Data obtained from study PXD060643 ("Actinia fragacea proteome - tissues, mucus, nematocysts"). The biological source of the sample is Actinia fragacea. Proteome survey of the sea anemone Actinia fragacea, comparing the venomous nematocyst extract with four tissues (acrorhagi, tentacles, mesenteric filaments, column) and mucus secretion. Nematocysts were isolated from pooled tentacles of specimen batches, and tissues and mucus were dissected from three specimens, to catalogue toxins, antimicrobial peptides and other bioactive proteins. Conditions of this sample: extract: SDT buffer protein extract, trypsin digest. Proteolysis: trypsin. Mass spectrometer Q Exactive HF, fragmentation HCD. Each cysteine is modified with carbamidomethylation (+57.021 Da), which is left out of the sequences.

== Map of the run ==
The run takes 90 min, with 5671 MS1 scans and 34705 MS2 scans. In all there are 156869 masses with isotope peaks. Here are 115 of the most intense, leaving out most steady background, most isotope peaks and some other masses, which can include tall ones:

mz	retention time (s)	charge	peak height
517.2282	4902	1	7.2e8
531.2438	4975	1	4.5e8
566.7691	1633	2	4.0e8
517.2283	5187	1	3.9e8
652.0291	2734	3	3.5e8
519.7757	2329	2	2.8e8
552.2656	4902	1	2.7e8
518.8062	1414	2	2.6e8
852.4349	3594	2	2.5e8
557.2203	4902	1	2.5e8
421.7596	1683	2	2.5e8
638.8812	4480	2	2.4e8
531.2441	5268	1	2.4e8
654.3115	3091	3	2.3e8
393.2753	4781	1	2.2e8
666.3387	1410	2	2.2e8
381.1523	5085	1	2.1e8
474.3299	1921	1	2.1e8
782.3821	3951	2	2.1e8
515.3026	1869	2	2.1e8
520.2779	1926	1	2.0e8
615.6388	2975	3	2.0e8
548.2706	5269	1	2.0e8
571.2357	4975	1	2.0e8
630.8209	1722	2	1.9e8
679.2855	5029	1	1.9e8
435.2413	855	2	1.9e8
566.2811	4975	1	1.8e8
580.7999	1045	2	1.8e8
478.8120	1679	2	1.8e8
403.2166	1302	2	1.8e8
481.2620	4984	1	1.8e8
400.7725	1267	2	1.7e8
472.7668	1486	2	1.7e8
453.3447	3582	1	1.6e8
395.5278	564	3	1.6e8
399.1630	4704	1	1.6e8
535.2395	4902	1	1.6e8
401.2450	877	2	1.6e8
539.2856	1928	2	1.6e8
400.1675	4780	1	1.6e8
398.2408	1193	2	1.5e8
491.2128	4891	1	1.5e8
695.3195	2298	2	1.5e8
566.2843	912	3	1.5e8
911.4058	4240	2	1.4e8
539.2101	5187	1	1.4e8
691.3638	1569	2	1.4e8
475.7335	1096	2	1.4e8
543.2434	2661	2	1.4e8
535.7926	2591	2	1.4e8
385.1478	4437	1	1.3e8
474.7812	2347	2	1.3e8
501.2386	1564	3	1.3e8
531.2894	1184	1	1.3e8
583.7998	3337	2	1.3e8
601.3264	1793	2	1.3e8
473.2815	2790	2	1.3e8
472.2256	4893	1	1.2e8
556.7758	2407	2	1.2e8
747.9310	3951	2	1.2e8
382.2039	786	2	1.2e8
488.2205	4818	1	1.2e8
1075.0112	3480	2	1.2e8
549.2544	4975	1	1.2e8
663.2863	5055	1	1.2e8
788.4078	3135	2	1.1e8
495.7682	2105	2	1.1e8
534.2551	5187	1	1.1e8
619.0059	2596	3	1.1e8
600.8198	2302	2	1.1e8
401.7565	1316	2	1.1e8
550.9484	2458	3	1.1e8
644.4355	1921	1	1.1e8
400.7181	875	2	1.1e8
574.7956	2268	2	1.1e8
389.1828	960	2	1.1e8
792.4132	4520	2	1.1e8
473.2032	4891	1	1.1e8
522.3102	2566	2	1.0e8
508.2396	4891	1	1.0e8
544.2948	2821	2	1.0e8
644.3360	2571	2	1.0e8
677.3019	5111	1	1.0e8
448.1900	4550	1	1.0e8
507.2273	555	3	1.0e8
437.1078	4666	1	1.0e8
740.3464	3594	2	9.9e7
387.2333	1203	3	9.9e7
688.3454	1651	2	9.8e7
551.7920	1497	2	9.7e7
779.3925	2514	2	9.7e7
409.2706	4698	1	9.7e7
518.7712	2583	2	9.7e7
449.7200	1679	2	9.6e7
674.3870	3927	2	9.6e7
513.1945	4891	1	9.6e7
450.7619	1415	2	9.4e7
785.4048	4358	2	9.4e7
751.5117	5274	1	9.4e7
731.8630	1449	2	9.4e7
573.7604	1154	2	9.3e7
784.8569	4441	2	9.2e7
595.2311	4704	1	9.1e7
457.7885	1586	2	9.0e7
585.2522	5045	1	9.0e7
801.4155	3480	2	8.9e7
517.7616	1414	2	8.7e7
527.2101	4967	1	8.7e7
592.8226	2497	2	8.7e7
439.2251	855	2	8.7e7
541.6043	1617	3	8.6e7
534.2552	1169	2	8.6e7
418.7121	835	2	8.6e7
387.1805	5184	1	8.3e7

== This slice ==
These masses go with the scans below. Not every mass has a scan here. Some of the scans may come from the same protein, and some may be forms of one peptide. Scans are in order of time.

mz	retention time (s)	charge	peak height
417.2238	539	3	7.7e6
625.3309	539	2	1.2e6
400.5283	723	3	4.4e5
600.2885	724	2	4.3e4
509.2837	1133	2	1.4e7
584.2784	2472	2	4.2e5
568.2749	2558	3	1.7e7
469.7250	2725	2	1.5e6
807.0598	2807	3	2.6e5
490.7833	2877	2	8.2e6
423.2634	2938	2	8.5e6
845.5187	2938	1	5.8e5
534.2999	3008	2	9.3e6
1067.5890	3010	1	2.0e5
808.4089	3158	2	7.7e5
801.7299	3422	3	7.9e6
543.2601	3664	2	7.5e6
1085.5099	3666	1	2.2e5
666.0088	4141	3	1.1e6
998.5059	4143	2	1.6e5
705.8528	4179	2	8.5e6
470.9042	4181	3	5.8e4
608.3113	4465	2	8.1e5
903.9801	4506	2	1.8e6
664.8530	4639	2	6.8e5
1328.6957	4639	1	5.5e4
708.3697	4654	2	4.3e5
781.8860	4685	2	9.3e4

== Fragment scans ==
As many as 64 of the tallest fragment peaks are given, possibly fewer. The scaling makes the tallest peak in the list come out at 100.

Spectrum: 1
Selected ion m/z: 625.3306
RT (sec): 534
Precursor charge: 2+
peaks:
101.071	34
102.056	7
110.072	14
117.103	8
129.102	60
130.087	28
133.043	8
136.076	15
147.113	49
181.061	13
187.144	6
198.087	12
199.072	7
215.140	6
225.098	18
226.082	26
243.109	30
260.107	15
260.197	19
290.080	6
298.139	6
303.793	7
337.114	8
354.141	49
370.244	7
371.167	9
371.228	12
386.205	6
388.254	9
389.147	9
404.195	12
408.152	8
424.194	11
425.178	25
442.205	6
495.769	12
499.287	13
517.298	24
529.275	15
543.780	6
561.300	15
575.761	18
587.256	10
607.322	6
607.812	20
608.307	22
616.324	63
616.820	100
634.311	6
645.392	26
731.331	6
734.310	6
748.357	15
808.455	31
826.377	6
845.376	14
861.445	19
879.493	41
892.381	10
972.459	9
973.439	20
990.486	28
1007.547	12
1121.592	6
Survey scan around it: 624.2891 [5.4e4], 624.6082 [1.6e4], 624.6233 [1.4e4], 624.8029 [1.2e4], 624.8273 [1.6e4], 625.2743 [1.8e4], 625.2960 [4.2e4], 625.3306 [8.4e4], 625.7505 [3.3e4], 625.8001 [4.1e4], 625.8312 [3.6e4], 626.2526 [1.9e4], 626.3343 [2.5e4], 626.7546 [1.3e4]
ID: QNQAYKEQIK [firm]
From: Vitellogenin-1-like isoform X1 (LOC116292966, A0A6P8HU09, Actinia tenebrosa)
Explained peaks: 101.07 = a(1) | 102.06 = immonium E | 129.10 = y(1)-18 | 130.09 = y(1)-17 | 136.08 = immonium Y | 147.11 = y(1) | 225.10 = b(2)-18 | 226.08 = b(2)-17 | 243.11 = b(2) | 260.20 = y(2) | 354.14 = b(3)-17 | 370.24 = y(3)-18 | 371.17 = b(3) | 371.23 = y(3)-17 | 386.21 = int(KEQ) | 388.25 = y(3) | 424.19 = b(4)-18 | 425.18 = b(4)-17 | 442.21 = b(4) | 495.77 = y(8)-17^2 | 499.29 = y(4)-18 | 517.30 = y(4) | 561.30 = y(9)^2 | 587.26 = b(5)-18 | 616.32 = precursor-18^2 | 616.82 = precursor-17^2 | 645.39 = y(5) | 808.46 = y(6) | 845.38 = b(7)-17 | 879.49 = y(7) | 972.46 = b(8)-18 | 973.44 = b(8)-17 | 1007.55 = y(8) | 1121.59 = y(9)

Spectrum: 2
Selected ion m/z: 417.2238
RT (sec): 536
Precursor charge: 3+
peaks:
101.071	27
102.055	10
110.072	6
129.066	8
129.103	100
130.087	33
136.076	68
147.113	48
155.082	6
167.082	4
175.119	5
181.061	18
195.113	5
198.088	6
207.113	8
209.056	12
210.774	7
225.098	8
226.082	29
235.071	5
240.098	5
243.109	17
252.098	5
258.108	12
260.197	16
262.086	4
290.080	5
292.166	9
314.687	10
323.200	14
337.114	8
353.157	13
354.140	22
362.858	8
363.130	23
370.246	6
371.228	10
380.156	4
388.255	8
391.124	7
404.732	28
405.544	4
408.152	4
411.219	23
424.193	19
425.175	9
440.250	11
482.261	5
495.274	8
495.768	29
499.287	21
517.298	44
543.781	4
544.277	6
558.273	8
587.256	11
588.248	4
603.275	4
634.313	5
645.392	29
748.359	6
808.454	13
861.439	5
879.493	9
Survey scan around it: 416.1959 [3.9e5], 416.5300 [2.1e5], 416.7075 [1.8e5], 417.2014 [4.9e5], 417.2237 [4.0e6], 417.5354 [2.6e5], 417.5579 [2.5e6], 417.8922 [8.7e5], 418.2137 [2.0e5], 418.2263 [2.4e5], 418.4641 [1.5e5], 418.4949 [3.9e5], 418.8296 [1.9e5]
Same neutral mass as scan 1, at another charge and at about the same time. Recurring here: that scan's b(2), y(1), y(2), y(3), y(4), y(5), y(6) and y(7).
ID: QNQAYKEQIK [firm]
From: Vitellogenin-1-like isoform X1 (LOC116292966, A0A6P8HU09, Actinia tenebrosa)
Explained peaks: 101.07 = a(1) | 102.06 = immonium E | 129.10 = y(1)-18 | 130.09 = y(1)-17 | 136.08 = immonium Y | 147.11 = y(1) | 225.10 = b(2)-18 | 226.08 = b(2)-17 | 240.10 = int(EQ-18) | 243.11 = b(2) | 258.11 = int(EQ) | 260.20 = y(2) | 292.17 = int(YK) | 314.69 = y(5)-17^2 | 323.20 = y(5)^2 | 353.16 = b(3)-18 | 354.14 = b(3)-17 | 370.25 = y(3)-18 | 371.23 = y(3)-17 | 388.26 = y(3) | 404.73 = y(6)^2 | 411.22 = precursor-18^3 | 424.19 = b(4)-18 | 425.18 = b(4)-17 | 440.25 = y(7)^2 | 495.27 = y(8)-18^2 | 495.77 = y(8)-17^2 | 499.29 = y(4)-18 | 517.30 = y(4) | 587.26 = b(5)-18 | 645.39 = y(5) | 808.45 = y(6) | 879.49 = y(7)

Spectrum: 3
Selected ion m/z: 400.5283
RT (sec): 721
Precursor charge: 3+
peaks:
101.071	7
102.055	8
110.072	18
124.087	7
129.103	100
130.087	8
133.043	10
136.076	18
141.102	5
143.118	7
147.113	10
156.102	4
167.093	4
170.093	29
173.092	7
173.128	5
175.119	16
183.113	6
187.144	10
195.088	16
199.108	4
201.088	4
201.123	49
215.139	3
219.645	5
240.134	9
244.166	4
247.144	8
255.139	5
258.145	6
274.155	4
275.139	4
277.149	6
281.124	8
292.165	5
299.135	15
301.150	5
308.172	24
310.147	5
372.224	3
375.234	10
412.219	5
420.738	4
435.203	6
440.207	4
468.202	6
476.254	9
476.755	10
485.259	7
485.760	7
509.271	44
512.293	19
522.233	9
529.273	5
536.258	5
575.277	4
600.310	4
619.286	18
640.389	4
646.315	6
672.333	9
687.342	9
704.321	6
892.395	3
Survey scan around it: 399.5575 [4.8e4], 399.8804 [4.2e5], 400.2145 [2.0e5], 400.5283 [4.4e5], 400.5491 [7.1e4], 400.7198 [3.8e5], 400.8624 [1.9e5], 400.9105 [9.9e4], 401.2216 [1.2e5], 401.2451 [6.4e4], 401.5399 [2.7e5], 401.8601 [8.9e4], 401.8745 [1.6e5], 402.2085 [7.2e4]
ID: LGHLCPSCQK [firm]
From: Vitellogenin-1-like isoform X1 (LOC116292966, A0A6P8HU09, Actinia tenebrosa)
Explained peaks: 101.07 = immonium Q | 110.07 = immonium H | 129.10 = y(1)-18 | 130.09 = y(1)-17 | 133.04 = immonium C(cam) | 143.12 = a(2) | 147.11 = y(1) | 258.15 = y(2)-17 | 308.17 = b(3) | 310.15 = y(5)^2 | 435.20 = y(3) | 522.23 = y(4) | 619.29 = y(5) | 892.40 = y(7)

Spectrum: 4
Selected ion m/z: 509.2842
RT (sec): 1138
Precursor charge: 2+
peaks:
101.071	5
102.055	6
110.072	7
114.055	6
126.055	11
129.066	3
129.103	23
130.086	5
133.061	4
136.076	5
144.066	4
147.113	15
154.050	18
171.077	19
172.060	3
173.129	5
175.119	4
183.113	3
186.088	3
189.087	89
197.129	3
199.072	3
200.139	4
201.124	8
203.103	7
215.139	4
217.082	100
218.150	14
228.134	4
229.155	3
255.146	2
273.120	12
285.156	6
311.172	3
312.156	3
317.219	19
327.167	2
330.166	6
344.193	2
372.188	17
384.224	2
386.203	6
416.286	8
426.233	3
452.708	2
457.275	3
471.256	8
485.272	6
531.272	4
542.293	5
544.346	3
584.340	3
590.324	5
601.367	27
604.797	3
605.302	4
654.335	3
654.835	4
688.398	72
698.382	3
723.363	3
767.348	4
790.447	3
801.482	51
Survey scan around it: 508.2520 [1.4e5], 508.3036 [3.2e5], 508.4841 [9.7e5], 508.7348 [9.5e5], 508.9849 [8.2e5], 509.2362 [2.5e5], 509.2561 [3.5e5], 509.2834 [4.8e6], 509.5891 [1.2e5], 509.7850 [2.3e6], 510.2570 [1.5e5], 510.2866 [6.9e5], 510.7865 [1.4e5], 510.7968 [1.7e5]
ID: SELSGQVVAK [firm]
From: Vitellogenin-1-like isoform X1 (LOC116292966, A0A6P8HU09, Actinia tenebrosa)
Explained peaks: 101.07 = immonium Q | 102.06 = immonium E | 129.10 = y(1)-18 | 130.09 = y(1)-17 | 147.11 = y(1) | 186.09 = int(GQ) | 189.09 = a(2) | 199.07 = b(2)-18 | 200.14 = y(2)-18 | 201.12 = y(2)-17 | 217.08 = b(2) | 218.15 = y(2) | 228.13 = int(QV) | 273.12 = int(SGQ) | 285.16 = int(GQV) | 312.16 = b(3)-18 | 317.22 = y(3) | 330.17 = b(3) | 372.19 = int(SGQV) | 384.22 = int(GQVV) | 386.20 = int(LSGQ) | 416.29 = y(4) | 544.35 = y(5) | 584.34 = y(6)-17 | 601.37 = y(6) | 688.40 = y(7) | 801.48 = y(8)

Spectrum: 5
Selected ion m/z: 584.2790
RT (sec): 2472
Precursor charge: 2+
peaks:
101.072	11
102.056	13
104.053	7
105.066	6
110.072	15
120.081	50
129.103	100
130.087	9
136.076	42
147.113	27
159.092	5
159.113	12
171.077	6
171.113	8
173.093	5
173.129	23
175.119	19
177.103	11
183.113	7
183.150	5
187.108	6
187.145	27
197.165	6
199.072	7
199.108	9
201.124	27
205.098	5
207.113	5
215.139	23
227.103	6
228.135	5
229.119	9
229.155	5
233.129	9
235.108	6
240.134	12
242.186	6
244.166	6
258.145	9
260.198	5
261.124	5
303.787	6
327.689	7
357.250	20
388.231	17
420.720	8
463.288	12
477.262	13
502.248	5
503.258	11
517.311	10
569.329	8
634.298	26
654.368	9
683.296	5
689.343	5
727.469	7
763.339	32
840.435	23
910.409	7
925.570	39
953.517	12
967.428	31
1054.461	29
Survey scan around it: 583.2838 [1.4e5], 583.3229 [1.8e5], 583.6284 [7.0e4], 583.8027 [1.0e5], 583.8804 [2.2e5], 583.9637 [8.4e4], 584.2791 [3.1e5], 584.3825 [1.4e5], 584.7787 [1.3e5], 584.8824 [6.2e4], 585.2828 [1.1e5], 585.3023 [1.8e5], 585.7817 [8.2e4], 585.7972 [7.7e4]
ID: LSGFEMDVNR [firm]
From: Vitellogenin-1-like isoform X1 (LOC116292966, A0A6P8HU09, Actinia tenebrosa)
Explained peaks: 102.06 = immonium E | 104.05 = immonium M | 120.08 = immonium F | 173.13 = a(2) | 175.12 = y(1) | 183.11 = b(2)-18 | 201.12 = b(2) | 240.13 = b(3)-18 | 258.15 = b(3) | 388.23 = y(3) | 503.26 = y(4) | 634.30 = y(5) | 763.34 = y(6) | 910.41 = y(7) | 967.43 = y(8) | 1054.46 = y(9)

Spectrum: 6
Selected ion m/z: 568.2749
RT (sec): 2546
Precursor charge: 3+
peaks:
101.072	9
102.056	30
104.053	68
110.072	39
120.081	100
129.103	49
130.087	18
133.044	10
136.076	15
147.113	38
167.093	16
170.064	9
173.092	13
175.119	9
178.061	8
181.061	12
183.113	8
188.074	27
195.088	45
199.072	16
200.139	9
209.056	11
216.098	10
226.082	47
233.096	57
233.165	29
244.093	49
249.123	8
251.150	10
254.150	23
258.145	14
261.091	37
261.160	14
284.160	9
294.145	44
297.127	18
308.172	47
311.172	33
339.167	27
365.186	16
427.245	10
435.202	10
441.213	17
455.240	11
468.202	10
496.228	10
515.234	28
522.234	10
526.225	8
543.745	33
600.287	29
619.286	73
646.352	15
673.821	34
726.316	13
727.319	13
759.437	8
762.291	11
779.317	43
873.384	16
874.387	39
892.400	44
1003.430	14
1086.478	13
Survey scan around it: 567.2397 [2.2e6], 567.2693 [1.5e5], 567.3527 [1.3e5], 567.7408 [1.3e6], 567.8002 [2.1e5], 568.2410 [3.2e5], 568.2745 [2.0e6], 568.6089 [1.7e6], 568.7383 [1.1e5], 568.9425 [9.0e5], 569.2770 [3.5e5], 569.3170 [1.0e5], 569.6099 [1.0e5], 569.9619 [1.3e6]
Relative to scan 3, the neutral mass is about 503.24 Da heavier. The peaks in common include that scan's y(1), y(3), y(4), y(5) and y(7).
ID: ENIFLGHLCPSCQK [firm]
From: Vitellogenin-1-like isoform X1 (LOC116292966, A0A6P8HU09, Actinia tenebrosa)
Explained peaks: 101.07 = immonium Q | 102.06 = a(1) | 110.07 = immonium H | 120.08 = immonium F | 129.10 = y(1)-18 | 130.09 = y(1)-17 | 133.04 = immonium C(cam) | 147.11 = y(1) | 167.09 = int(GH-28) | 195.09 = int(GH) | 216.10 = a(2) | 226.08 = b(2)-18 | 233.17 = int(IF-28) | 244.09 = b(2) | 251.15 = int(HL) | 258.15 = y(2)-17 | 261.16 = int(IF) | 308.17 = int(LGH) | 339.17 = b(3)-18 | 435.20 = y(3) | 455.24 = int(FLGH) | 468.20 = int(GHLC) | 515.23 = y(8)^2 | 522.23 = y(4) | 543.75 = y(9)^2 | 600.29 = y(10)^2 | 619.29 = y(5) | 673.82 = y(11)^2 | 762.29 = y(6)-17 | 779.32 = y(6) | 874.39 = y(7)-18 | 892.40 = y(7) | 1086.48 = y(9)

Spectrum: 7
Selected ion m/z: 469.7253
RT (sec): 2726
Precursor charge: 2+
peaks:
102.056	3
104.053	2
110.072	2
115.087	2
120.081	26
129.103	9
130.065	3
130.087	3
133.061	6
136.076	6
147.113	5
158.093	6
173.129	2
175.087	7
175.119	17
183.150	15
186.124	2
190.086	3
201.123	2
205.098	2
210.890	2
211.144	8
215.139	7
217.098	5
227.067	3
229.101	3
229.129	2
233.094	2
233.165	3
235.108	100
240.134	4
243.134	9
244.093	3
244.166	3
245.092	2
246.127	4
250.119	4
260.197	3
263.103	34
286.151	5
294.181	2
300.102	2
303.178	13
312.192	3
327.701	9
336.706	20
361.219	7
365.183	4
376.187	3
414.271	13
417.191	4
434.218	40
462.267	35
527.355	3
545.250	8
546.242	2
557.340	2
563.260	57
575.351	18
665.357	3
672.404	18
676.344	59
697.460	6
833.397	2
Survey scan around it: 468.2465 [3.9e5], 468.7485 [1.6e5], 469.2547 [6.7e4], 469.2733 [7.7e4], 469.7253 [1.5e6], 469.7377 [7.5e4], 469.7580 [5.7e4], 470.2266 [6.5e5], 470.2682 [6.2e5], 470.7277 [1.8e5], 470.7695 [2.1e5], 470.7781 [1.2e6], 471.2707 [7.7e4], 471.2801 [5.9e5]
ID: DFLEMGAR [firm]
From: Vitellogenin-1-like isoform X1 (LOC116292966, A0A6P8HU09, Actinia tenebrosa)
Explained peaks: 102.06 = immonium E | 104.05 = immonium M | 120.08 = immonium F | 158.09 = y(1)-17 | 175.12 = y(1) | 215.14 = int(LE-28) | 229.13 = y(2)-17 | 235.11 = a(2) | 243.13 = int(LE) | 245.09 = b(2)-18 | 263.10 = b(2) | 286.15 = y(3)-17 | 303.18 = y(3) | 376.19 = b(3) | 417.19 = y(4)-17 | 434.22 = y(4) | 545.25 = y(5)-18 | 563.26 = y(5) | 676.34 = y(6)

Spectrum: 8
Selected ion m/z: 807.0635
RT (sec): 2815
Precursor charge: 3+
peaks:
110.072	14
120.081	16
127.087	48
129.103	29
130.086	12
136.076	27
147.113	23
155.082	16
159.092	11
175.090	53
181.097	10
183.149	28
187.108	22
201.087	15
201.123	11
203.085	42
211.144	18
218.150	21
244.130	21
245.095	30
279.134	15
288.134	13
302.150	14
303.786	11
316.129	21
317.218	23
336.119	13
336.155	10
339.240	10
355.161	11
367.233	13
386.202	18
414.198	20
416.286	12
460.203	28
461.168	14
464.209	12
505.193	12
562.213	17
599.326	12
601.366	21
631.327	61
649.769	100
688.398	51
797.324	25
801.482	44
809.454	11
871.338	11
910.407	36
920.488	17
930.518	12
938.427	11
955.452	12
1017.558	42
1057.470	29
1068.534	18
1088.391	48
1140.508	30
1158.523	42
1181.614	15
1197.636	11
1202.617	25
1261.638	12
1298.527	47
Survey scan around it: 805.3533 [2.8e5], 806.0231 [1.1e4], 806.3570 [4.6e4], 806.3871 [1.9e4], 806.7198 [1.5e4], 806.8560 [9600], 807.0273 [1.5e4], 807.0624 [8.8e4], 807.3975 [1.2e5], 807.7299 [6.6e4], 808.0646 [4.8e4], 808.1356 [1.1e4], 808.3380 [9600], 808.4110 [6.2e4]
ID: AMAE[Methyl]EQHVFTPM[Oxidation]SELSGQVVAK [speculative] / AMAEE[Methyl]QHVFTPM[Oxidation]SELSGQVVAK [speculative]
These differ only in where the modification sits.
From: Vitellogenin-1-like isoform X1 (LOC116292966, A0A6P8HU09, Actinia tenebrosa), if the peptide is right
Explained peaks for the leading candidate: 110.07 = immonium H | 120.08 = immonium F | 129.10 = y(1)-18 | 130.09 = y(1)-17 | 147.11 = y(1) | 175.09 = a(2) | 201.12 = y(2)-17 | 203.09 = b(2) | 218.15 = y(2) | 245.10 = int(PM[Oxidation]) | 317.22 = y(3) | 386.20 = int(LSGQ) | 416.29 = y(4) | 461.17 = int(PM[Oxidation]SE) | 599.33 = y(12)-64^2 | 601.37 = y(6) | 631.33 = y(12)^2 | 688.40 = y(7) | 801.48 = y(8) | 910.41 = b(8) | 930.52 = y(9) | 1017.56 = y(10) | 1057.47 = b(9) | 1140.51 = b(10)-18 | 1158.52 = b(10) | 1261.64 = y(12)

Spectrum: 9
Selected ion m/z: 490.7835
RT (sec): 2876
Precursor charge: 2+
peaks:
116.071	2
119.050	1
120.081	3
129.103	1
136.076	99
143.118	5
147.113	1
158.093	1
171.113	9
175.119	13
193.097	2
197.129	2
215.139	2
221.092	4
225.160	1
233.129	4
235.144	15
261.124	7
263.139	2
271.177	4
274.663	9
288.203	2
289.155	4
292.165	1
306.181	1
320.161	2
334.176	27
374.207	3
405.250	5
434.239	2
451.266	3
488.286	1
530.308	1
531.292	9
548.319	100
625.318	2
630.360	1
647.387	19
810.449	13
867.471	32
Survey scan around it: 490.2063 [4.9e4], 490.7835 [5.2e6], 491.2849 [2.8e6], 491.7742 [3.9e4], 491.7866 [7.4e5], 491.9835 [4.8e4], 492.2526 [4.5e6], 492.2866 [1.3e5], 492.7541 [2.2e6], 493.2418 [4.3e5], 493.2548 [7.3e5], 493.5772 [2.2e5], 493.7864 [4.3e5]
ID: LGYVPYLR [firm]
From: Vitellogenin-1-like isoform X1 (LOC116292966, A0A6P8HU09, Actinia tenebrosa)
Explained peaks: 136.08 = immonium Y | 143.12 = a(2) | 158.09 = y(1)-17 | 171.11 = b(2) | 175.12 = y(1) | 193.10 = int(GY-28) | 197.13 = int(VP) | 221.09 = int(GY) | 233.13 = int(PY-28) | 235.14 = int(YV-28) | 261.12 = int(PY) | 263.14 = int(YV) | 271.18 = y(2)-17 | 274.66 = y(4)^2 | 288.20 = y(2) | 306.18 = a(3) | 320.16 = int(GYV) | 334.18 = b(3) | 374.21 = int(PYL) | 434.24 = y(7)^2 | 451.27 = y(3) | 530.31 = y(4)-18 | 531.29 = y(4)-17 | 548.32 = y(4) | 630.36 = y(5)-17 | 647.39 = y(5) | 810.45 = y(6) | 867.47 = y(7)

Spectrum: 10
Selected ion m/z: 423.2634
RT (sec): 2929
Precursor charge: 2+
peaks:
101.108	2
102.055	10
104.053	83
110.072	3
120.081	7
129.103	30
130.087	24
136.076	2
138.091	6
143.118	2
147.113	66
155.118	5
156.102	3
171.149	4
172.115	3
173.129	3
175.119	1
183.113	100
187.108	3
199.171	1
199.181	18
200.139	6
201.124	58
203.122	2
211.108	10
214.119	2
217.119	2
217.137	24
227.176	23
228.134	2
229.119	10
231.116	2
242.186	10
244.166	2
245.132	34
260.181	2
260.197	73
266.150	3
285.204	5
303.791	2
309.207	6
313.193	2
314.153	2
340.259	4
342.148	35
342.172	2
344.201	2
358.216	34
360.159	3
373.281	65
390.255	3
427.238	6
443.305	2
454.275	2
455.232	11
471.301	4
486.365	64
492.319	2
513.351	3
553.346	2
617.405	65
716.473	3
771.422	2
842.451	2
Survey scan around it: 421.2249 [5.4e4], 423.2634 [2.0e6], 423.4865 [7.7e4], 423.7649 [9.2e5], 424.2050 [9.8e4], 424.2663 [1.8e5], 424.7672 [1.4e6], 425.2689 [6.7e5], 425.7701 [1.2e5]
ID: EVMLLLK [firm]
From: Vitellogenin-1-like isoform X1 (LOC116292966, A0A6P8HU09, Actinia tenebrosa)
Explained peaks: 101.11 = immonium K | 102.06 = a(1) | 104.05 = immonium M | 129.10 = y(1)-18 | 130.09 = y(1)-17 | 147.11 = y(1) | 199.18 = int(LL-28) | 201.12 = a(2) | 203.12 = int(VM-28) | 211.11 = b(2)-18 | 217.14 = int(ML-28) | 227.18 = int(LL) | 229.12 = b(2) | 231.12 = int(VM) | 242.19 = y(2)-18 | 245.13 = int(ML) | 260.20 = y(2) | 309.21 = y(5)^2 | 340.26 = int(LLL) | 342.15 = b(3)-18 | 344.20 = int(VML) | 358.22 = int(MLL) | 360.16 = b(3) | 373.28 = y(3) | 455.23 = b(4)-18 | 471.30 = int(MLLL) | 486.37 = y(4) | 617.41 = y(5) | 716.47 = y(6)

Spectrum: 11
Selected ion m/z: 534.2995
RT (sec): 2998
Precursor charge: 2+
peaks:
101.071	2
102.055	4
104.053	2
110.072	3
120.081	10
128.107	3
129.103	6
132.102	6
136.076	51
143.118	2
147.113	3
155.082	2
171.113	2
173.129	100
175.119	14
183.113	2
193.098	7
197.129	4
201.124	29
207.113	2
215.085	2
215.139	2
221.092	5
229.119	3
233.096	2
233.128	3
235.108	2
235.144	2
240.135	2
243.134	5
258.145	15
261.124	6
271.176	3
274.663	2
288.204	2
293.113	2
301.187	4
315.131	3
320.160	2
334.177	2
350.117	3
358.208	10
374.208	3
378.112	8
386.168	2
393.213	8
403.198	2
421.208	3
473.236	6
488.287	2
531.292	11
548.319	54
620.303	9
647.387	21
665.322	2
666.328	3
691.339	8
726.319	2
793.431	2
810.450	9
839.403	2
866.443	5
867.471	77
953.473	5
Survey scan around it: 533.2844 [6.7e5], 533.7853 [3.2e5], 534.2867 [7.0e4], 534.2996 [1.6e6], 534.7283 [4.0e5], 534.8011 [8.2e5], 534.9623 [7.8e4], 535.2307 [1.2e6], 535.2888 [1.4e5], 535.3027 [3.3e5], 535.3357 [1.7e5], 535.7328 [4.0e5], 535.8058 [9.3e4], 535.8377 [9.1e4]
Against scan 9, this peptide measures about 87.03 Da heavier. The peaks in common include that scan's y(1), y(2), y(4), y(4)^2, y(5), y(6) and y(7). Moved by the same mass: that scan's b(2) to 258.15 (b(3) here), b(3) to 421.21 (b(4) here).
ID: SLGYVPYLR [firm]
From: Vitellogenin-1-like isoform X1 (LOC116292966, A0A6P8HU09, Actinia tenebrosa)
Explained peaks: 136.08 = immonium Y | 143.12 = int(LG-28) | 171.11 = int(LG) | 173.13 = a(2) | 175.12 = y(1) | 183.11 = b(2)-18 | 193.10 = int(GY-28) | 197.13 = int(VP) | 201.12 = b(2) | 221.09 = int(GY) | 233.13 = int(PY-28) | 240.14 = b(3)-18 | 258.15 = b(3) | 261.12 = int(PY) | 271.18 = y(2)-17 | 274.66 = y(4)^2 | 288.20 = y(2) | 320.16 = int(GYV) | 334.18 = int(LGY) | 374.21 = int(PYL) | 393.21 = a(4) | 403.20 = b(4)-18 | 421.21 = b(4) | 531.29 = y(4)-17 | 548.32 = y(4) | 647.39 = y(5) | 793.43 = y(6)-17 | 810.45 = y(6) | 867.47 = y(7)

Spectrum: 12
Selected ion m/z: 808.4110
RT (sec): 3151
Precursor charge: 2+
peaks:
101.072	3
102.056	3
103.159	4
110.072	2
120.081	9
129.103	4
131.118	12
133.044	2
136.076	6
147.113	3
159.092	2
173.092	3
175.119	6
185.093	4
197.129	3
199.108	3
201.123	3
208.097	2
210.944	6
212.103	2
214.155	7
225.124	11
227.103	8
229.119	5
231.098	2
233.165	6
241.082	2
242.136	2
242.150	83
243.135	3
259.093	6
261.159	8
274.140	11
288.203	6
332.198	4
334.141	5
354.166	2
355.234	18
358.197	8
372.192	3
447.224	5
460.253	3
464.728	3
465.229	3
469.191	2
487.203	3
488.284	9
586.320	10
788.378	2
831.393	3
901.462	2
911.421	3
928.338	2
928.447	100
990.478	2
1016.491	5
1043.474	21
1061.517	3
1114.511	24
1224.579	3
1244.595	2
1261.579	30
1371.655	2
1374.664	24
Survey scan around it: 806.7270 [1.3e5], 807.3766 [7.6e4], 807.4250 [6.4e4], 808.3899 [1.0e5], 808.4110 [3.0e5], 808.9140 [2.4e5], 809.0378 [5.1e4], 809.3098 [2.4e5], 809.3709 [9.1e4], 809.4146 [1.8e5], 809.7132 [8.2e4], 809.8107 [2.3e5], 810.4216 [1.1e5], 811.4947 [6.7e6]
ID: IQIFADPNNDAELR [firm]
From: Vitellogenin-1-like isoform X1 (LOC116292966, A0A6P8HU09, Actinia tenebrosa)
Explained peaks: 101.07 = immonium Q | 102.06 = immonium E | 120.08 = immonium F | 175.12 = y(1) | 212.10 = int(PN) | 214.16 = a(2) | 225.12 = b(2)-17 | 233.17 = int(IF-28) | 242.15 = b(2) | 243.14 = int(EL) | 261.16 = int(IF) | 288.20 = y(2) | 332.20 = int(IFA) | 334.14 = int(FAD) | 355.23 = b(3) | 447.22 = int(IFAD) | 460.25 = int(QIFA) | 464.73 = y(8)^2 | 465.23 = y(8)^2 13C | 488.28 = y(4) | 831.39 = y(7) | 911.42 = y(8)-17 | 928.45 = y(8) | 1043.47 = y(9) | 1114.51 = y(10) | 1261.58 = y(11) | 1374.66 = y(12)

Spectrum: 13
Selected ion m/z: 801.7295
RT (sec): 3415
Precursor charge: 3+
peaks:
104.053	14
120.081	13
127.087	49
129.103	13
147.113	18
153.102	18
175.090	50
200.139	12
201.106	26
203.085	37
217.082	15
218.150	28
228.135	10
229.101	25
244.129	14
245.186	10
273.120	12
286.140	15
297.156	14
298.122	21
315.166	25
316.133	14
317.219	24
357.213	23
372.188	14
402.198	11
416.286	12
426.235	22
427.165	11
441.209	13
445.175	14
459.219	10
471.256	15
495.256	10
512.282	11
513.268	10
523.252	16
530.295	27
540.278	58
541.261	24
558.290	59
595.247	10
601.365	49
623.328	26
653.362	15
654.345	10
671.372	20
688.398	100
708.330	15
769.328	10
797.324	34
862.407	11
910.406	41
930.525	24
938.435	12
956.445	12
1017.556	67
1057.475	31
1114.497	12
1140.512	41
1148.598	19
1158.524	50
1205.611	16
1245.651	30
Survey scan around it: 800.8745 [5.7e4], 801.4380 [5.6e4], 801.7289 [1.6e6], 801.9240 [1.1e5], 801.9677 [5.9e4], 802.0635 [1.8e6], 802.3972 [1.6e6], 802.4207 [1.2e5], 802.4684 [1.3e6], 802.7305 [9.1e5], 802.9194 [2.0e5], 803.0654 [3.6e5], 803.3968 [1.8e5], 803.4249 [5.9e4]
ID: AMAEE[Methyl]QHVFTPMSELSGQVVAK [speculative] / AMAE[Methyl]EQHVFTPMSELSGQVVAK [speculative]
These differ only in where the modification sits.
From: Vitellogenin-1-like isoform X1 (LOC116292966, A0A6P8HU09, Actinia tenebrosa), if the peptide is right
Explained peaks for the leading candidate: 104.05 = immonium M | 120.08 = immonium F | 129.10 = y(1)-18 | 147.11 = y(1) | 175.09 = a(2) | 200.14 = y(2)-18 | 201.11 = int(PM-28) | 203.09 = b(2) | 217.08 = int(SE) | 218.15 = y(2) | 228.14 = int(QV) | 229.10 = int(PM) | 273.12 = int(SGQ) | 298.12 = int(PMS-18) | 316.13 = int(PMS) | 317.22 = y(3) | 372.19 = int(SGQV) | 416.29 = y(4) | 445.18 = int(PMSE) | 601.37 = y(6) | 623.33 = y(12)^2 | 671.37 = y(7)-17 | 688.40 = y(7) | 910.41 = b(8) | 930.53 = y(9) | 1017.56 = y(10) | 1057.48 = b(9) | 1140.51 = b(10)-18 | 1148.60 = y(11) | 1158.52 = b(10) | 1245.65 = y(12)

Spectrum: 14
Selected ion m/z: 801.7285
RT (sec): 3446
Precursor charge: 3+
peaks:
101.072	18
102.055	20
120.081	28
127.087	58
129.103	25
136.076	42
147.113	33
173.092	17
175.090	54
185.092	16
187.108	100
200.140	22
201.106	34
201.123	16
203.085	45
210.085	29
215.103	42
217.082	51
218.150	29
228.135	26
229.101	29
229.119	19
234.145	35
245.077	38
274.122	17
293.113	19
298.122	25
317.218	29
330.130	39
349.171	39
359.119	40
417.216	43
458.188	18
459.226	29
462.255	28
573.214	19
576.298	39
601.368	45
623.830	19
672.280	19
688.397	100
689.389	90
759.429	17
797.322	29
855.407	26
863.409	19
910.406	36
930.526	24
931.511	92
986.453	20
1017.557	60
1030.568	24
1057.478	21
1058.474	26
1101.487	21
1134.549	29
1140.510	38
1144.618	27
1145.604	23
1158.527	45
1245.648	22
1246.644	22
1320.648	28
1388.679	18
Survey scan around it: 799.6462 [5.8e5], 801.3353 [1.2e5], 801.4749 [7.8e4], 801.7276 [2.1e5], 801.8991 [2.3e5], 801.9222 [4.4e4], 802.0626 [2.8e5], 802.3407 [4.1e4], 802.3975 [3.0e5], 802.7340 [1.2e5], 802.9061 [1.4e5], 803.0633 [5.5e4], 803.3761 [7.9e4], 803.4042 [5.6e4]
ID: AMAE[Methyl]EQHVFTPMSELSGQVVAK [speculative] / AMAEE[Methyl]QHVFTPMSELSGQVVAK [speculative]
These differ only in where the modification sits.
From: Vitellogenin-1-like isoform X1 (LOC116292966, A0A6P8HU09, Actinia tenebrosa), if the peptide is right
Explained peaks for the leading candidate: 101.07 = immonium Q | 102.06 = immonium E | 120.08 = immonium F | 129.10 = y(1)-18 | 147.11 = y(1) | 175.09 = a(2) | 200.14 = y(2)-18 | 201.12 = y(2)-17 | 203.09 = b(2) | 218.15 = y(2) | 274.12 = b(3) | 317.22 = y(3) | 601.37 = y(6) | 688.40 = y(7) | 910.41 = b(8) | 930.53 = y(9) | 1017.56 = y(10) | 1057.48 = b(9) | 1058.47 = b(9) 13C | 1140.51 = b(10)-18 | 1158.53 = b(10) | 1245.65 = y(12) | 1246.64 = y(12) 13C

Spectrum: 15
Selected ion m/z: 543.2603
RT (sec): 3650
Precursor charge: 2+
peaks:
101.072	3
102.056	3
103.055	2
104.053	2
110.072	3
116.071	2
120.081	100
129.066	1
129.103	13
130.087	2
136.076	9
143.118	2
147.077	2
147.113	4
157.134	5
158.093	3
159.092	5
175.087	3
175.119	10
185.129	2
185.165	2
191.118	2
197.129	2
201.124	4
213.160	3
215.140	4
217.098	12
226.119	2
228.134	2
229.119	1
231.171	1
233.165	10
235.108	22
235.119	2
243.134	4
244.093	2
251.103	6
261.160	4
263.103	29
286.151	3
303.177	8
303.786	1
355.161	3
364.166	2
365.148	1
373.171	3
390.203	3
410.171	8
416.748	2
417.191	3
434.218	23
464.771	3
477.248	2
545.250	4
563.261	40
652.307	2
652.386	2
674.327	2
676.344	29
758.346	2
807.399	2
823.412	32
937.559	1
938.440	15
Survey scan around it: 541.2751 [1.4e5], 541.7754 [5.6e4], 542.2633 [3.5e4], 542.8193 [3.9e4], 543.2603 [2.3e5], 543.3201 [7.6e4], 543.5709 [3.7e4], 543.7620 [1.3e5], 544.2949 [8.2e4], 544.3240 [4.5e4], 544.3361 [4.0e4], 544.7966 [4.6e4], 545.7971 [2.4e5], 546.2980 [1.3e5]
Relative to scan 7, this peptide measures about 147.07 Da heavier. Recurring here: that scan's y(1), y(3), y(4), y(5) and y(6). Moved by the same mass: scan 7's b(2) to 410.17 (b(3) here).
ID: FDFLEMGAR [firm]
From: Vitellogenin-1-like isoform X1 (LOC116292966, A0A6P8HU09, Actinia tenebrosa)
Explained peaks: 101.07 = int(GA-28) | 102.06 = immonium E | 104.05 = immonium M | 120.08 = immonium F | 129.07 = int(GA) | 158.09 = y(1)-17 | 175.12 = y(1) | 215.14 = int(LE-28) | 233.17 = int(FL-28) | 235.11 = a(2) | 243.13 = int(LE) | 261.16 = int(FL) | 263.10 = b(2) | 286.15 = y(3)-17 | 303.18 = y(3) | 390.20 = int(FLE) | 410.17 = b(3) | 417.19 = y(4)-17 | 434.22 = y(4) | 545.25 = y(5)-18 | 563.26 = y(5) | 676.34 = y(6) | 823.41 = y(7) | 938.44 = y(8)

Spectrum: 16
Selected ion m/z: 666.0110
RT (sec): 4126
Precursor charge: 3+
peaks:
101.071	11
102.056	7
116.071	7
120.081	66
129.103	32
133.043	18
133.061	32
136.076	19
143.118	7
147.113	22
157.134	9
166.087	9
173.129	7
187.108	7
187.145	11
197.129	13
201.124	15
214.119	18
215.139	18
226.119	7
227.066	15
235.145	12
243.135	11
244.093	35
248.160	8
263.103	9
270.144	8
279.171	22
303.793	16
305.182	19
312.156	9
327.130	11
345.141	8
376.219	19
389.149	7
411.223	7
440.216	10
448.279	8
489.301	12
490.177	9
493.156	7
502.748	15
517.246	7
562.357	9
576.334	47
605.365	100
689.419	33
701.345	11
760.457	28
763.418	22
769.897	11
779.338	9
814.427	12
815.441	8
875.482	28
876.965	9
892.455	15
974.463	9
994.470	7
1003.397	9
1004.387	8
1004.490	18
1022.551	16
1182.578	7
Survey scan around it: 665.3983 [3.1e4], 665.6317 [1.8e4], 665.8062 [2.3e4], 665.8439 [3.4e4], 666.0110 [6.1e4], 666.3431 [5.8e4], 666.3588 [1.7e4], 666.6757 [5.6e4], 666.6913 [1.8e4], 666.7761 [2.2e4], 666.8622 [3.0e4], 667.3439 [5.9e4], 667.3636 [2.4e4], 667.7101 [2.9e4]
ID: DQTVKD[Methyl]LCFDALSLAGTK [fair] / DQTVK[Methyl]DLCFDALSLAGTK [speculative]
These differ only in where the modification sits.
From: Vitellogenin-1-like isoform X1 (LOC116292966, A0A6P8HU09, Actinia tenebrosa), if the peptide is right
Explained peaks for the leading candidate: 101.07 = immonium Q | 116.07 = y(2)-17^2 | 120.08 = immonium F | 129.10 = y(1)-18 | 133.04 = immonium C(cam) | 147.11 = y(1) | 173.13 = int(TV-28) | 201.12 = int(TV) | 215.14 = int(D[Methyl]L-28) | 227.07 = b(2)-17 | 243.14 = int(D[Methyl]L) | 244.09 = b(2) | 248.16 = y(2) | 263.10 = int(FD) | 305.18 = y(3) | 327.13 = b(3)-18 | 345.14 = b(3) | 376.22 = y(4) | 489.30 = y(5) | 576.33 = y(6) | 689.42 = y(7) | 701.35 = b(6) | 760.46 = y(8) | 814.43 = b(7) | 875.48 = y(9) | 876.97 = y(16)^2 | 974.46 = b(8) | 1022.55 = y(10) | 1182.58 = y(11)

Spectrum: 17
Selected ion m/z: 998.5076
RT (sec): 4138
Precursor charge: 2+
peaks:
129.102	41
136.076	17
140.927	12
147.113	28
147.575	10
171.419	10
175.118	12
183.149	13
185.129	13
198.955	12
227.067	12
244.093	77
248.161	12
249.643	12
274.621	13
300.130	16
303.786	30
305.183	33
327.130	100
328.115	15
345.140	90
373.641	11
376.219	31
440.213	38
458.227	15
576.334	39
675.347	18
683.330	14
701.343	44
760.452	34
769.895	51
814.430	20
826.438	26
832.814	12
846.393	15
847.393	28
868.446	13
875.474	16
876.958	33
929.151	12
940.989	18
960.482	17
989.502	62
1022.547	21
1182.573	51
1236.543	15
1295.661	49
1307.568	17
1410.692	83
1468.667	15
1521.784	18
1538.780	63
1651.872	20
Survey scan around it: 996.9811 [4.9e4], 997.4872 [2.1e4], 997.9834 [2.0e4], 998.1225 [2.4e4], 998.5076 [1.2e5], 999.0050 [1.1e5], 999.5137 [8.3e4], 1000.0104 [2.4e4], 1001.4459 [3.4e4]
ID: unassigned

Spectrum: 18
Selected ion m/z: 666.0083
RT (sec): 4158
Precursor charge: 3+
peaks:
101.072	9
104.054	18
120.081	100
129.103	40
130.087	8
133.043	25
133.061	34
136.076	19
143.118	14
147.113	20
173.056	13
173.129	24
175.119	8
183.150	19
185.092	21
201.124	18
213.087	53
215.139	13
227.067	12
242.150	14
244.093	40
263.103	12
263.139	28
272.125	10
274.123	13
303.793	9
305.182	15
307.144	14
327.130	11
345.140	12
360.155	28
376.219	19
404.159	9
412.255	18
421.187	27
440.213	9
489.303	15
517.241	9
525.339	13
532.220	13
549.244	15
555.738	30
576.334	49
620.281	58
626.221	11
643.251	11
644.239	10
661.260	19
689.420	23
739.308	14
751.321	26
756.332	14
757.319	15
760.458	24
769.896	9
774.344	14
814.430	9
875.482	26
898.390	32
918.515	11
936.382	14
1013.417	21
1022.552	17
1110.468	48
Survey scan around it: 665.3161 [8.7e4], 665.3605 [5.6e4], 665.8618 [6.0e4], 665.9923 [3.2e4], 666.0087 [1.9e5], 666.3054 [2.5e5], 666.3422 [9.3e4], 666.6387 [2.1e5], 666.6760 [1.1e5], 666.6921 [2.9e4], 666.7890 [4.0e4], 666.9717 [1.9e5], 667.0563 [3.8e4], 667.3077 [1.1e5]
ID: DQTVKD[Methyl]LCFDALSLAGTK [tentative] / DQTVK[Methyl]DLCFDALSLAGTK [speculative]
These differ only in where the modification sits.
From: Vitellogenin-1-like isoform X1 (LOC116292966, A0A6P8HU09, Actinia tenebrosa), if the peptide is right
Explained peaks for the leading candidate: 101.07 = immonium Q | 120.08 = immonium F | 129.10 = y(1)-18 | 130.09 = y(1)-17 | 133.04 = immonium C(cam) | 147.11 = y(1) | 227.07 = b(2)-17 | 242.15 = int(LAG) | 244.09 = b(2) | 305.18 = y(3) | 327.13 = b(3)-18 | 345.14 = b(3) | 376.22 = y(4) | 421.19 = int(LCF) | 489.30 = y(5) | 576.33 = y(6) | 689.42 = y(7) | 760.46 = y(8) | 814.43 = b(7) | 875.48 = y(9) | 1022.55 = y(10)

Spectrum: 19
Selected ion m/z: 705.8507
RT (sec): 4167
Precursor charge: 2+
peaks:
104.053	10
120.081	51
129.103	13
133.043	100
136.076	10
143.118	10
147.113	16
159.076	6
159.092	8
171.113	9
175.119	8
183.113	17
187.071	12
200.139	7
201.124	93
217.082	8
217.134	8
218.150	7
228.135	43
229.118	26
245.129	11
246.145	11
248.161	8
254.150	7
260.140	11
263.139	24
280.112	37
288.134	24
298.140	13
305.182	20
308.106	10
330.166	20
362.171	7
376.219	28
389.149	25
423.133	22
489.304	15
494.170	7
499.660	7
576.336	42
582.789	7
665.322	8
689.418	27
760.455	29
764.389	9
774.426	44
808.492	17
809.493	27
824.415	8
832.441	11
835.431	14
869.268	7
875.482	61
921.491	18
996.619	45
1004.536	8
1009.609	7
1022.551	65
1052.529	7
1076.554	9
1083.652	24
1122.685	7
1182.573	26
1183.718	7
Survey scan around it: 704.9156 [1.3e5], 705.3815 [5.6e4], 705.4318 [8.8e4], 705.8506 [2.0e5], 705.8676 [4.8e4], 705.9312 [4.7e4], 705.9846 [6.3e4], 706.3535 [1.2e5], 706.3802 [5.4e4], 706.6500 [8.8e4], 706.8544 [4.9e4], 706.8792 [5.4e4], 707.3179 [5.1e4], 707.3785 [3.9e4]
ID: DLCFDALSLAGTK [firm]
From: Vitellogenin-1-like isoform X1 (LOC116292966, A0A6P8HU09, Actinia tenebrosa)
Explained peaks: 120.08 = immonium F | 129.10 = y(1)-18 | 133.04 = immonium C(cam) | 147.11 = y(1) | 159.08 = int(GT) | 187.07 = int(DA) | 201.12 = a(2) | 229.12 = b(2) | 248.16 = y(2) | 280.11 = int(CF-28) | 305.18 = y(3) | 308.11 = int(CF) | 376.22 = y(4) | 389.15 = b(3) | 423.13 = int(CFD) | 489.30 = y(5) | 494.17 = int(CFDA) | 576.34 = y(6) | 582.79 = y(11)-18^2 | 689.42 = y(7) | 760.46 = y(8) | 875.48 = y(9) | 1004.54 = y(10)-18 | 1022.55 = y(10) | 1182.57 = y(11)

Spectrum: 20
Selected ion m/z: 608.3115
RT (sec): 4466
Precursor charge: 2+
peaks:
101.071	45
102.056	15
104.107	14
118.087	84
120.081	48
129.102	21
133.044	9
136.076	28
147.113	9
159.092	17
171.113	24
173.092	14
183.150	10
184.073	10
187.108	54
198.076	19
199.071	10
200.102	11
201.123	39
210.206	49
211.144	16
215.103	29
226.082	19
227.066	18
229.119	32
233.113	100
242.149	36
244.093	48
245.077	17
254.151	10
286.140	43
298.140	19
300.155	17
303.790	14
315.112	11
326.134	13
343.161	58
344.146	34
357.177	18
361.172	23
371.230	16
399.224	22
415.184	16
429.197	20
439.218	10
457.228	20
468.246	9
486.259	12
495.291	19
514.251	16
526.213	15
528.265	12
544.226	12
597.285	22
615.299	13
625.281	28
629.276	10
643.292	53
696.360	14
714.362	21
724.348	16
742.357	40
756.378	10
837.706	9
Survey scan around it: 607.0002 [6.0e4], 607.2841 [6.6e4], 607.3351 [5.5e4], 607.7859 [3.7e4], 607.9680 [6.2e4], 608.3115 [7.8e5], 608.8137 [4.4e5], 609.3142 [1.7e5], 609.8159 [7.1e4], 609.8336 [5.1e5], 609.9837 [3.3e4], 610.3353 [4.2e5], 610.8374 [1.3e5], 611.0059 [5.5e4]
ID: VEGLEDVIQDV [firm]
From: Vitellogenin-1-like isoform X1 (LOC116292966, A0A6P8HU09, Actinia tenebrosa)
Explained peaks: 101.07 = immonium Q | 102.06 = immonium E | 118.09 = y(1) | 171.11 = int(GL) | 201.12 = a(2) | 215.10 = y(2)-18 | 227.07 = int(ED-18) | 229.12 = b(2) | 233.11 = y(2) | 242.15 = int(IQ) | 244.09 = int(QD) | 245.08 = int(ED) | 286.14 = b(3) | 300.16 = int(EGL) | 343.16 = y(3)-18 | 344.15 = y(3)-17 | 357.18 = int(IQD) | 361.17 = y(3) | 371.23 = a(4) | 399.22 = b(4) | 415.18 = int(GLED) | 429.20 = int(EGLE) | 457.23 = y(4)-17 | 528.27 = b(5) | 615.30 = a(6) | 625.28 = b(6)-18 | 643.29 = b(6) | 714.36 = a(7) | 724.35 = b(7)-18 | 742.36 = b(7)

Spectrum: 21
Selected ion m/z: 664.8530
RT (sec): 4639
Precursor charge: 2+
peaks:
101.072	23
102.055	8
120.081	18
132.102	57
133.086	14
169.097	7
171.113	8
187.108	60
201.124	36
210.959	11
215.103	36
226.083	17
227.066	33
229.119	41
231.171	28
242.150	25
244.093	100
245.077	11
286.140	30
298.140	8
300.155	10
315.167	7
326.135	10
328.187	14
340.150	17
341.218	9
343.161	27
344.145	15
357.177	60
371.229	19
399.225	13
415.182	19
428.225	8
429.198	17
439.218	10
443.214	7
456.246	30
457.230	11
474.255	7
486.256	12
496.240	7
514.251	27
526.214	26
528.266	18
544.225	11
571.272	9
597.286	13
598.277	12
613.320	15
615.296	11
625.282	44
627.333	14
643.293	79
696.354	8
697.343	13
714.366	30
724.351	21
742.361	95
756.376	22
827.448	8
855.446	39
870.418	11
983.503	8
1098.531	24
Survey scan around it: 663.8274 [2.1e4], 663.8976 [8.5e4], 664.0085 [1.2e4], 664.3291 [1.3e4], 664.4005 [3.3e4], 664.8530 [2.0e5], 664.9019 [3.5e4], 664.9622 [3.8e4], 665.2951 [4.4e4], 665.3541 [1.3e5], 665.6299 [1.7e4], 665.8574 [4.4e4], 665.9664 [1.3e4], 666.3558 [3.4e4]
Against scan 20, this peptide measures about 113.08 Da heavier. Shared peaks include scan 20's b(2), b(3), b(4), b(5), b(6) and b(7). Shifted by that mass: that scan's y(1) to 231.17 (y(2) here), y(3) to 474.26 (y(4) here).
ID: VEGLEDVIQDVL [firm]
From: Vitellogenin-1-like isoform X1 (LOC116292966, A0A6P8HU09, Actinia tenebrosa)
Explained peaks: 101.07 = immonium Q | 102.06 = immonium E | 132.10 = y(1) | 171.11 = int(GL) | 187.11 = int(DV-28) | 201.12 = a(2) | 215.10 = int(DV) | 227.07 = int(ED-18) | 229.12 = b(2) | 231.17 = y(2) | 242.15 = int(IQ) | 244.09 = int(QD) | 245.08 = int(ED) | 286.14 = b(3) | 300.16 = int(EGL) | 326.14 = int(EDV-18) | 328.19 = y(3)-18 | 341.22 = int(VIQ) | 343.16 = int(QDV) | 344.15 = int(EDV) | 357.18 = int(IQD) | 371.23 = a(4) | 399.23 = b(4) | 415.18 = int(GLED) | 429.20 = int(EGLE) | 456.25 = y(4)-18 | 457.23 = y(4)-17 | 474.26 = y(4) | 528.27 = b(5) | 615.30 = a(6) | 625.28 = b(6)-18 | 643.29 = b(6) | 714.37 = a(7) | 724.35 = b(7)-18 | 742.36 = b(7) | 827.45 = a(8) | 855.45 = b(8) | 983.50 = b(9) | 1098.53 = b(10)

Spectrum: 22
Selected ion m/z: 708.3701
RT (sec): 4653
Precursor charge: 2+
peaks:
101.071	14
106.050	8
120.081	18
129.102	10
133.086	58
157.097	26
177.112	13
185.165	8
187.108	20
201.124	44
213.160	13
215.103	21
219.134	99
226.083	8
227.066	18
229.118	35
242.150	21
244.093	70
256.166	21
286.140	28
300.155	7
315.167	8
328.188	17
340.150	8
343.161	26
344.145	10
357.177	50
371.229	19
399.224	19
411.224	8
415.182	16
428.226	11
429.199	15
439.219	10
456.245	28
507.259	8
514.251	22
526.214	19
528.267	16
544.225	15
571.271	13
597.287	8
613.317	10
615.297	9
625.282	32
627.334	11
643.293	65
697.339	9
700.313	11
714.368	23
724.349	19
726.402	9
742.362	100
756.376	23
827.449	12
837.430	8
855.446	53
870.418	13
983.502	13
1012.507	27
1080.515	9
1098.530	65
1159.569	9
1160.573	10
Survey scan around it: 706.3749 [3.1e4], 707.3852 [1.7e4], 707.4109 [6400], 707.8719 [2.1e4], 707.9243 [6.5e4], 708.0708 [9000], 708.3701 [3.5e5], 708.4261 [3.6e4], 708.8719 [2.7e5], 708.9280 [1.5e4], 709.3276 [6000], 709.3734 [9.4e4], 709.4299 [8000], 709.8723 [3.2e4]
Compared with scan 21, this peptide measures about 87.03 Da heavier. Recurring here: scan 21's b(3), b(4), b(5), b(6), b(7), b(8), b(9) and b(10). Moved by the same mass: that scan's y(1) to 219.13 (y(2) here).
ID: VEGLEDVIQDVLS [firm]
From: Vitellogenin-1-like isoform X1 (LOC116292966, A0A6P8HU09, Actinia tenebrosa)
Explained peaks: 101.07 = immonium Q | 106.05 = y(1) | 185.17 = int(VI-28) | 187.11 = int(DV-28) | 201.12 = a(2) | 213.16 = int(VI) | 215.10 = int(DV) | 219.13 = y(2) | 229.12 = b(2) | 242.15 = int(IQ) | 244.09 = int(QD) | 286.14 = b(3) | 300.16 = int(EGL) | 328.19 = int(DVI) | 343.16 = int(QDV) | 344.15 = int(EDV) | 357.18 = int(IQD) | 371.23 = a(4) | 399.22 = b(4) | 415.18 = int(GLED) | 429.20 = int(EGLE) | 456.25 = int(DVIQ) | 528.27 = b(5) | 615.30 = a(6) | 625.28 = b(6)-18 | 643.29 = b(6) | 714.37 = a(7) | 724.35 = b(7)-18 | 742.36 = b(7) | 827.45 = a(8) | 837.43 = b(8)-18 | 855.45 = b(8) | 983.50 = b(9) | 1080.52 = b(10)-18 | 1098.53 = b(10)

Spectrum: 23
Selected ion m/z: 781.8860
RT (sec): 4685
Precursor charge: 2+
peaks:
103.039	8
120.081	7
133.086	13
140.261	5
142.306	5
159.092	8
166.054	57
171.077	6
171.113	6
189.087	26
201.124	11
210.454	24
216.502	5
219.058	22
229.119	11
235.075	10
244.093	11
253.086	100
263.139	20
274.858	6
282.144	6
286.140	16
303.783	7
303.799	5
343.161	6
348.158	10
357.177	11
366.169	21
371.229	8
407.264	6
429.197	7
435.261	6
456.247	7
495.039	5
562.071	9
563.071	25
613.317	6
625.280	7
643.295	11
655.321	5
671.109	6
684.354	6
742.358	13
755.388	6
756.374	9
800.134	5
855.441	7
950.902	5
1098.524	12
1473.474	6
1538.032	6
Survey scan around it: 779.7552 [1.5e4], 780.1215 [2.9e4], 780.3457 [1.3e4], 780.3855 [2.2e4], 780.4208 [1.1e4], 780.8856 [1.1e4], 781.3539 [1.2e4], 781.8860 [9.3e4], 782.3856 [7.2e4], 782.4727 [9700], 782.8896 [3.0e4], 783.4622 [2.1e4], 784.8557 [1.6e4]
Relative to scan 22, this peptide measures about 147.03 Da heavier. The peaks in common include that scan's b(2), b(3), b(6), b(7), b(8) and b(10). Shifted by that mass: that scan's y(1) to 253.09 (y(2) here), y(2) to 366.17 (y(3) here).
ID: VEGLEDVIQDVLSM[Oxidation] [firm]
From: Vitellogenin-1-like isoform X1 (LOC116292966, A0A6P8HU09, Actinia tenebrosa)
Explained peaks: 166.05 = y(1) | 171.11 = int(GL) | 189.09 = y(2)-64 | 201.12 = a(2) | 229.12 = b(2) | 235.08 = y(2)-18 | 244.09 = int(QD) | 253.09 = y(2) | 286.14 = b(3) | 343.16 = int(QDV) | 348.16 = y(3)-18 | 357.18 = int(IQD) | 366.17 = y(3) | 429.20 = int(EGLE) | 456.25 = int(DVIQ) | 625.28 = b(6)-18 | 643.30 = b(6) | 742.36 = b(7) | 855.44 = b(8) | 1098.52 = b(10)

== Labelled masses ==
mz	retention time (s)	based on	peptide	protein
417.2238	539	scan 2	QNQAYKEQIK	Vitellogenin-1-like isoform X1 (A0A6P8HU09)
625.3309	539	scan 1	QNQAYKEQIK	Vitellogenin-1-like isoform X1 (A0A6P8HU09)
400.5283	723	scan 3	LGHLCPSCQK	Vitellogenin-1-like isoform X1 (A0A6P8HU09)
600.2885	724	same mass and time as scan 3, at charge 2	LGHLCPSCQK	Vitellogenin-1-like isoform X1 (A0A6P8HU09)
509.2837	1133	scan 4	SELSGQVVAK	Vitellogenin-1-like isoform X1 (A0A6P8HU09)
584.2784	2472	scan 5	LSGFEMDVNR	Vitellogenin-1-like isoform X1 (A0A6P8HU09)
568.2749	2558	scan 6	ENIFLGHLCPSCQK	Vitellogenin-1-like isoform X1 (A0A6P8HU09)
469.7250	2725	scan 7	DFLEMGAR	Vitellogenin-1-like isoform X1 (A0A6P8HU09)
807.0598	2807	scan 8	AMAE[Methyl]EQHVFTPM[Oxidation]SELSGQVVAK (only a guess)	Vitellogenin-1-like isoform X1 (A0A6P8HU09), if the peptide is right
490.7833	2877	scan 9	LGYVPYLR	Vitellogenin-1-like isoform X1 (A0A6P8HU09)
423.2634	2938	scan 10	EVMLLLK	Vitellogenin-1-like isoform X1 (A0A6P8HU09)
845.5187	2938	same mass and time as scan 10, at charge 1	EVMLLLK	Vitellogenin-1-like isoform X1 (A0A6P8HU09)
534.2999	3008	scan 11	SLGYVPYLR	Vitellogenin-1-like isoform X1 (A0A6P8HU09)
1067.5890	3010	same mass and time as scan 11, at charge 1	SLGYVPYLR	Vitellogenin-1-like isoform X1 (A0A6P8HU09)
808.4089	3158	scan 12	IQIFADPNNDAELR	Vitellogenin-1-like isoform X1 (A0A6P8HU09)
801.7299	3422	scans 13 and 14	AMAE[Methyl]EQHVFTPMSELSGQVVAK (only a guess)	Vitellogenin-1-like isoform X1 (A0A6P8HU09), if the peptide is right
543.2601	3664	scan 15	FDFLEMGAR	Vitellogenin-1-like isoform X1 (A0A6P8HU09)
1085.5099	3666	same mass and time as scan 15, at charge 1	FDFLEMGAR	Vitellogenin-1-like isoform X1 (A0A6P8HU09)
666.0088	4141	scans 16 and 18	DQTVKD[Methyl]LCFDALSLAGTK (uncertain)	Vitellogenin-1-like isoform X1 (A0A6P8HU09), if the peptide is right
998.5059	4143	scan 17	unknown	-
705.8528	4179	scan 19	DLCFDALSLAGTK	Vitellogenin-1-like isoform X1 (A0A6P8HU09)
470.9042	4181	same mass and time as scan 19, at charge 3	DLCFDALSLAGTK	Vitellogenin-1-like isoform X1 (A0A6P8HU09)
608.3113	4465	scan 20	VEGLEDVIQDV	Vitellogenin-1-like isoform X1 (A0A6P8HU09)
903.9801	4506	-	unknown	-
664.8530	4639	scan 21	VEGLEDVIQDVL	Vitellogenin-1-like isoform X1 (A0A6P8HU09)
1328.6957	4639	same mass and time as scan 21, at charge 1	VEGLEDVIQDVL	Vitellogenin-1-like isoform X1 (A0A6P8HU09)
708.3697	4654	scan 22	VEGLEDVIQDVLS	Vitellogenin-1-like isoform X1 (A0A6P8HU09)
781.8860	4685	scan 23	VEGLEDVIQDVLSM[Oxidation]	Vitellogenin-1-like isoform X1 (A0A6P8HU09)

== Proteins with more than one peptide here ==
- Scans 1, 2, 3, 4, 5, 6, 7, 9, 10, 11, 12, 15, 19, 20, 21, 22 and 23: 16 peptides of Vitellogenin-1-like isoform X1 (LOC116292966, A0A6P8HU09, Actinia tenebrosa). These scans cover residues 211-233, 262-271, 311-320, 395-414, 569-582, 676-685 and 710-732 of its 1458 residues. Scans 8, 13, 14, 16 and 18 may belong here too.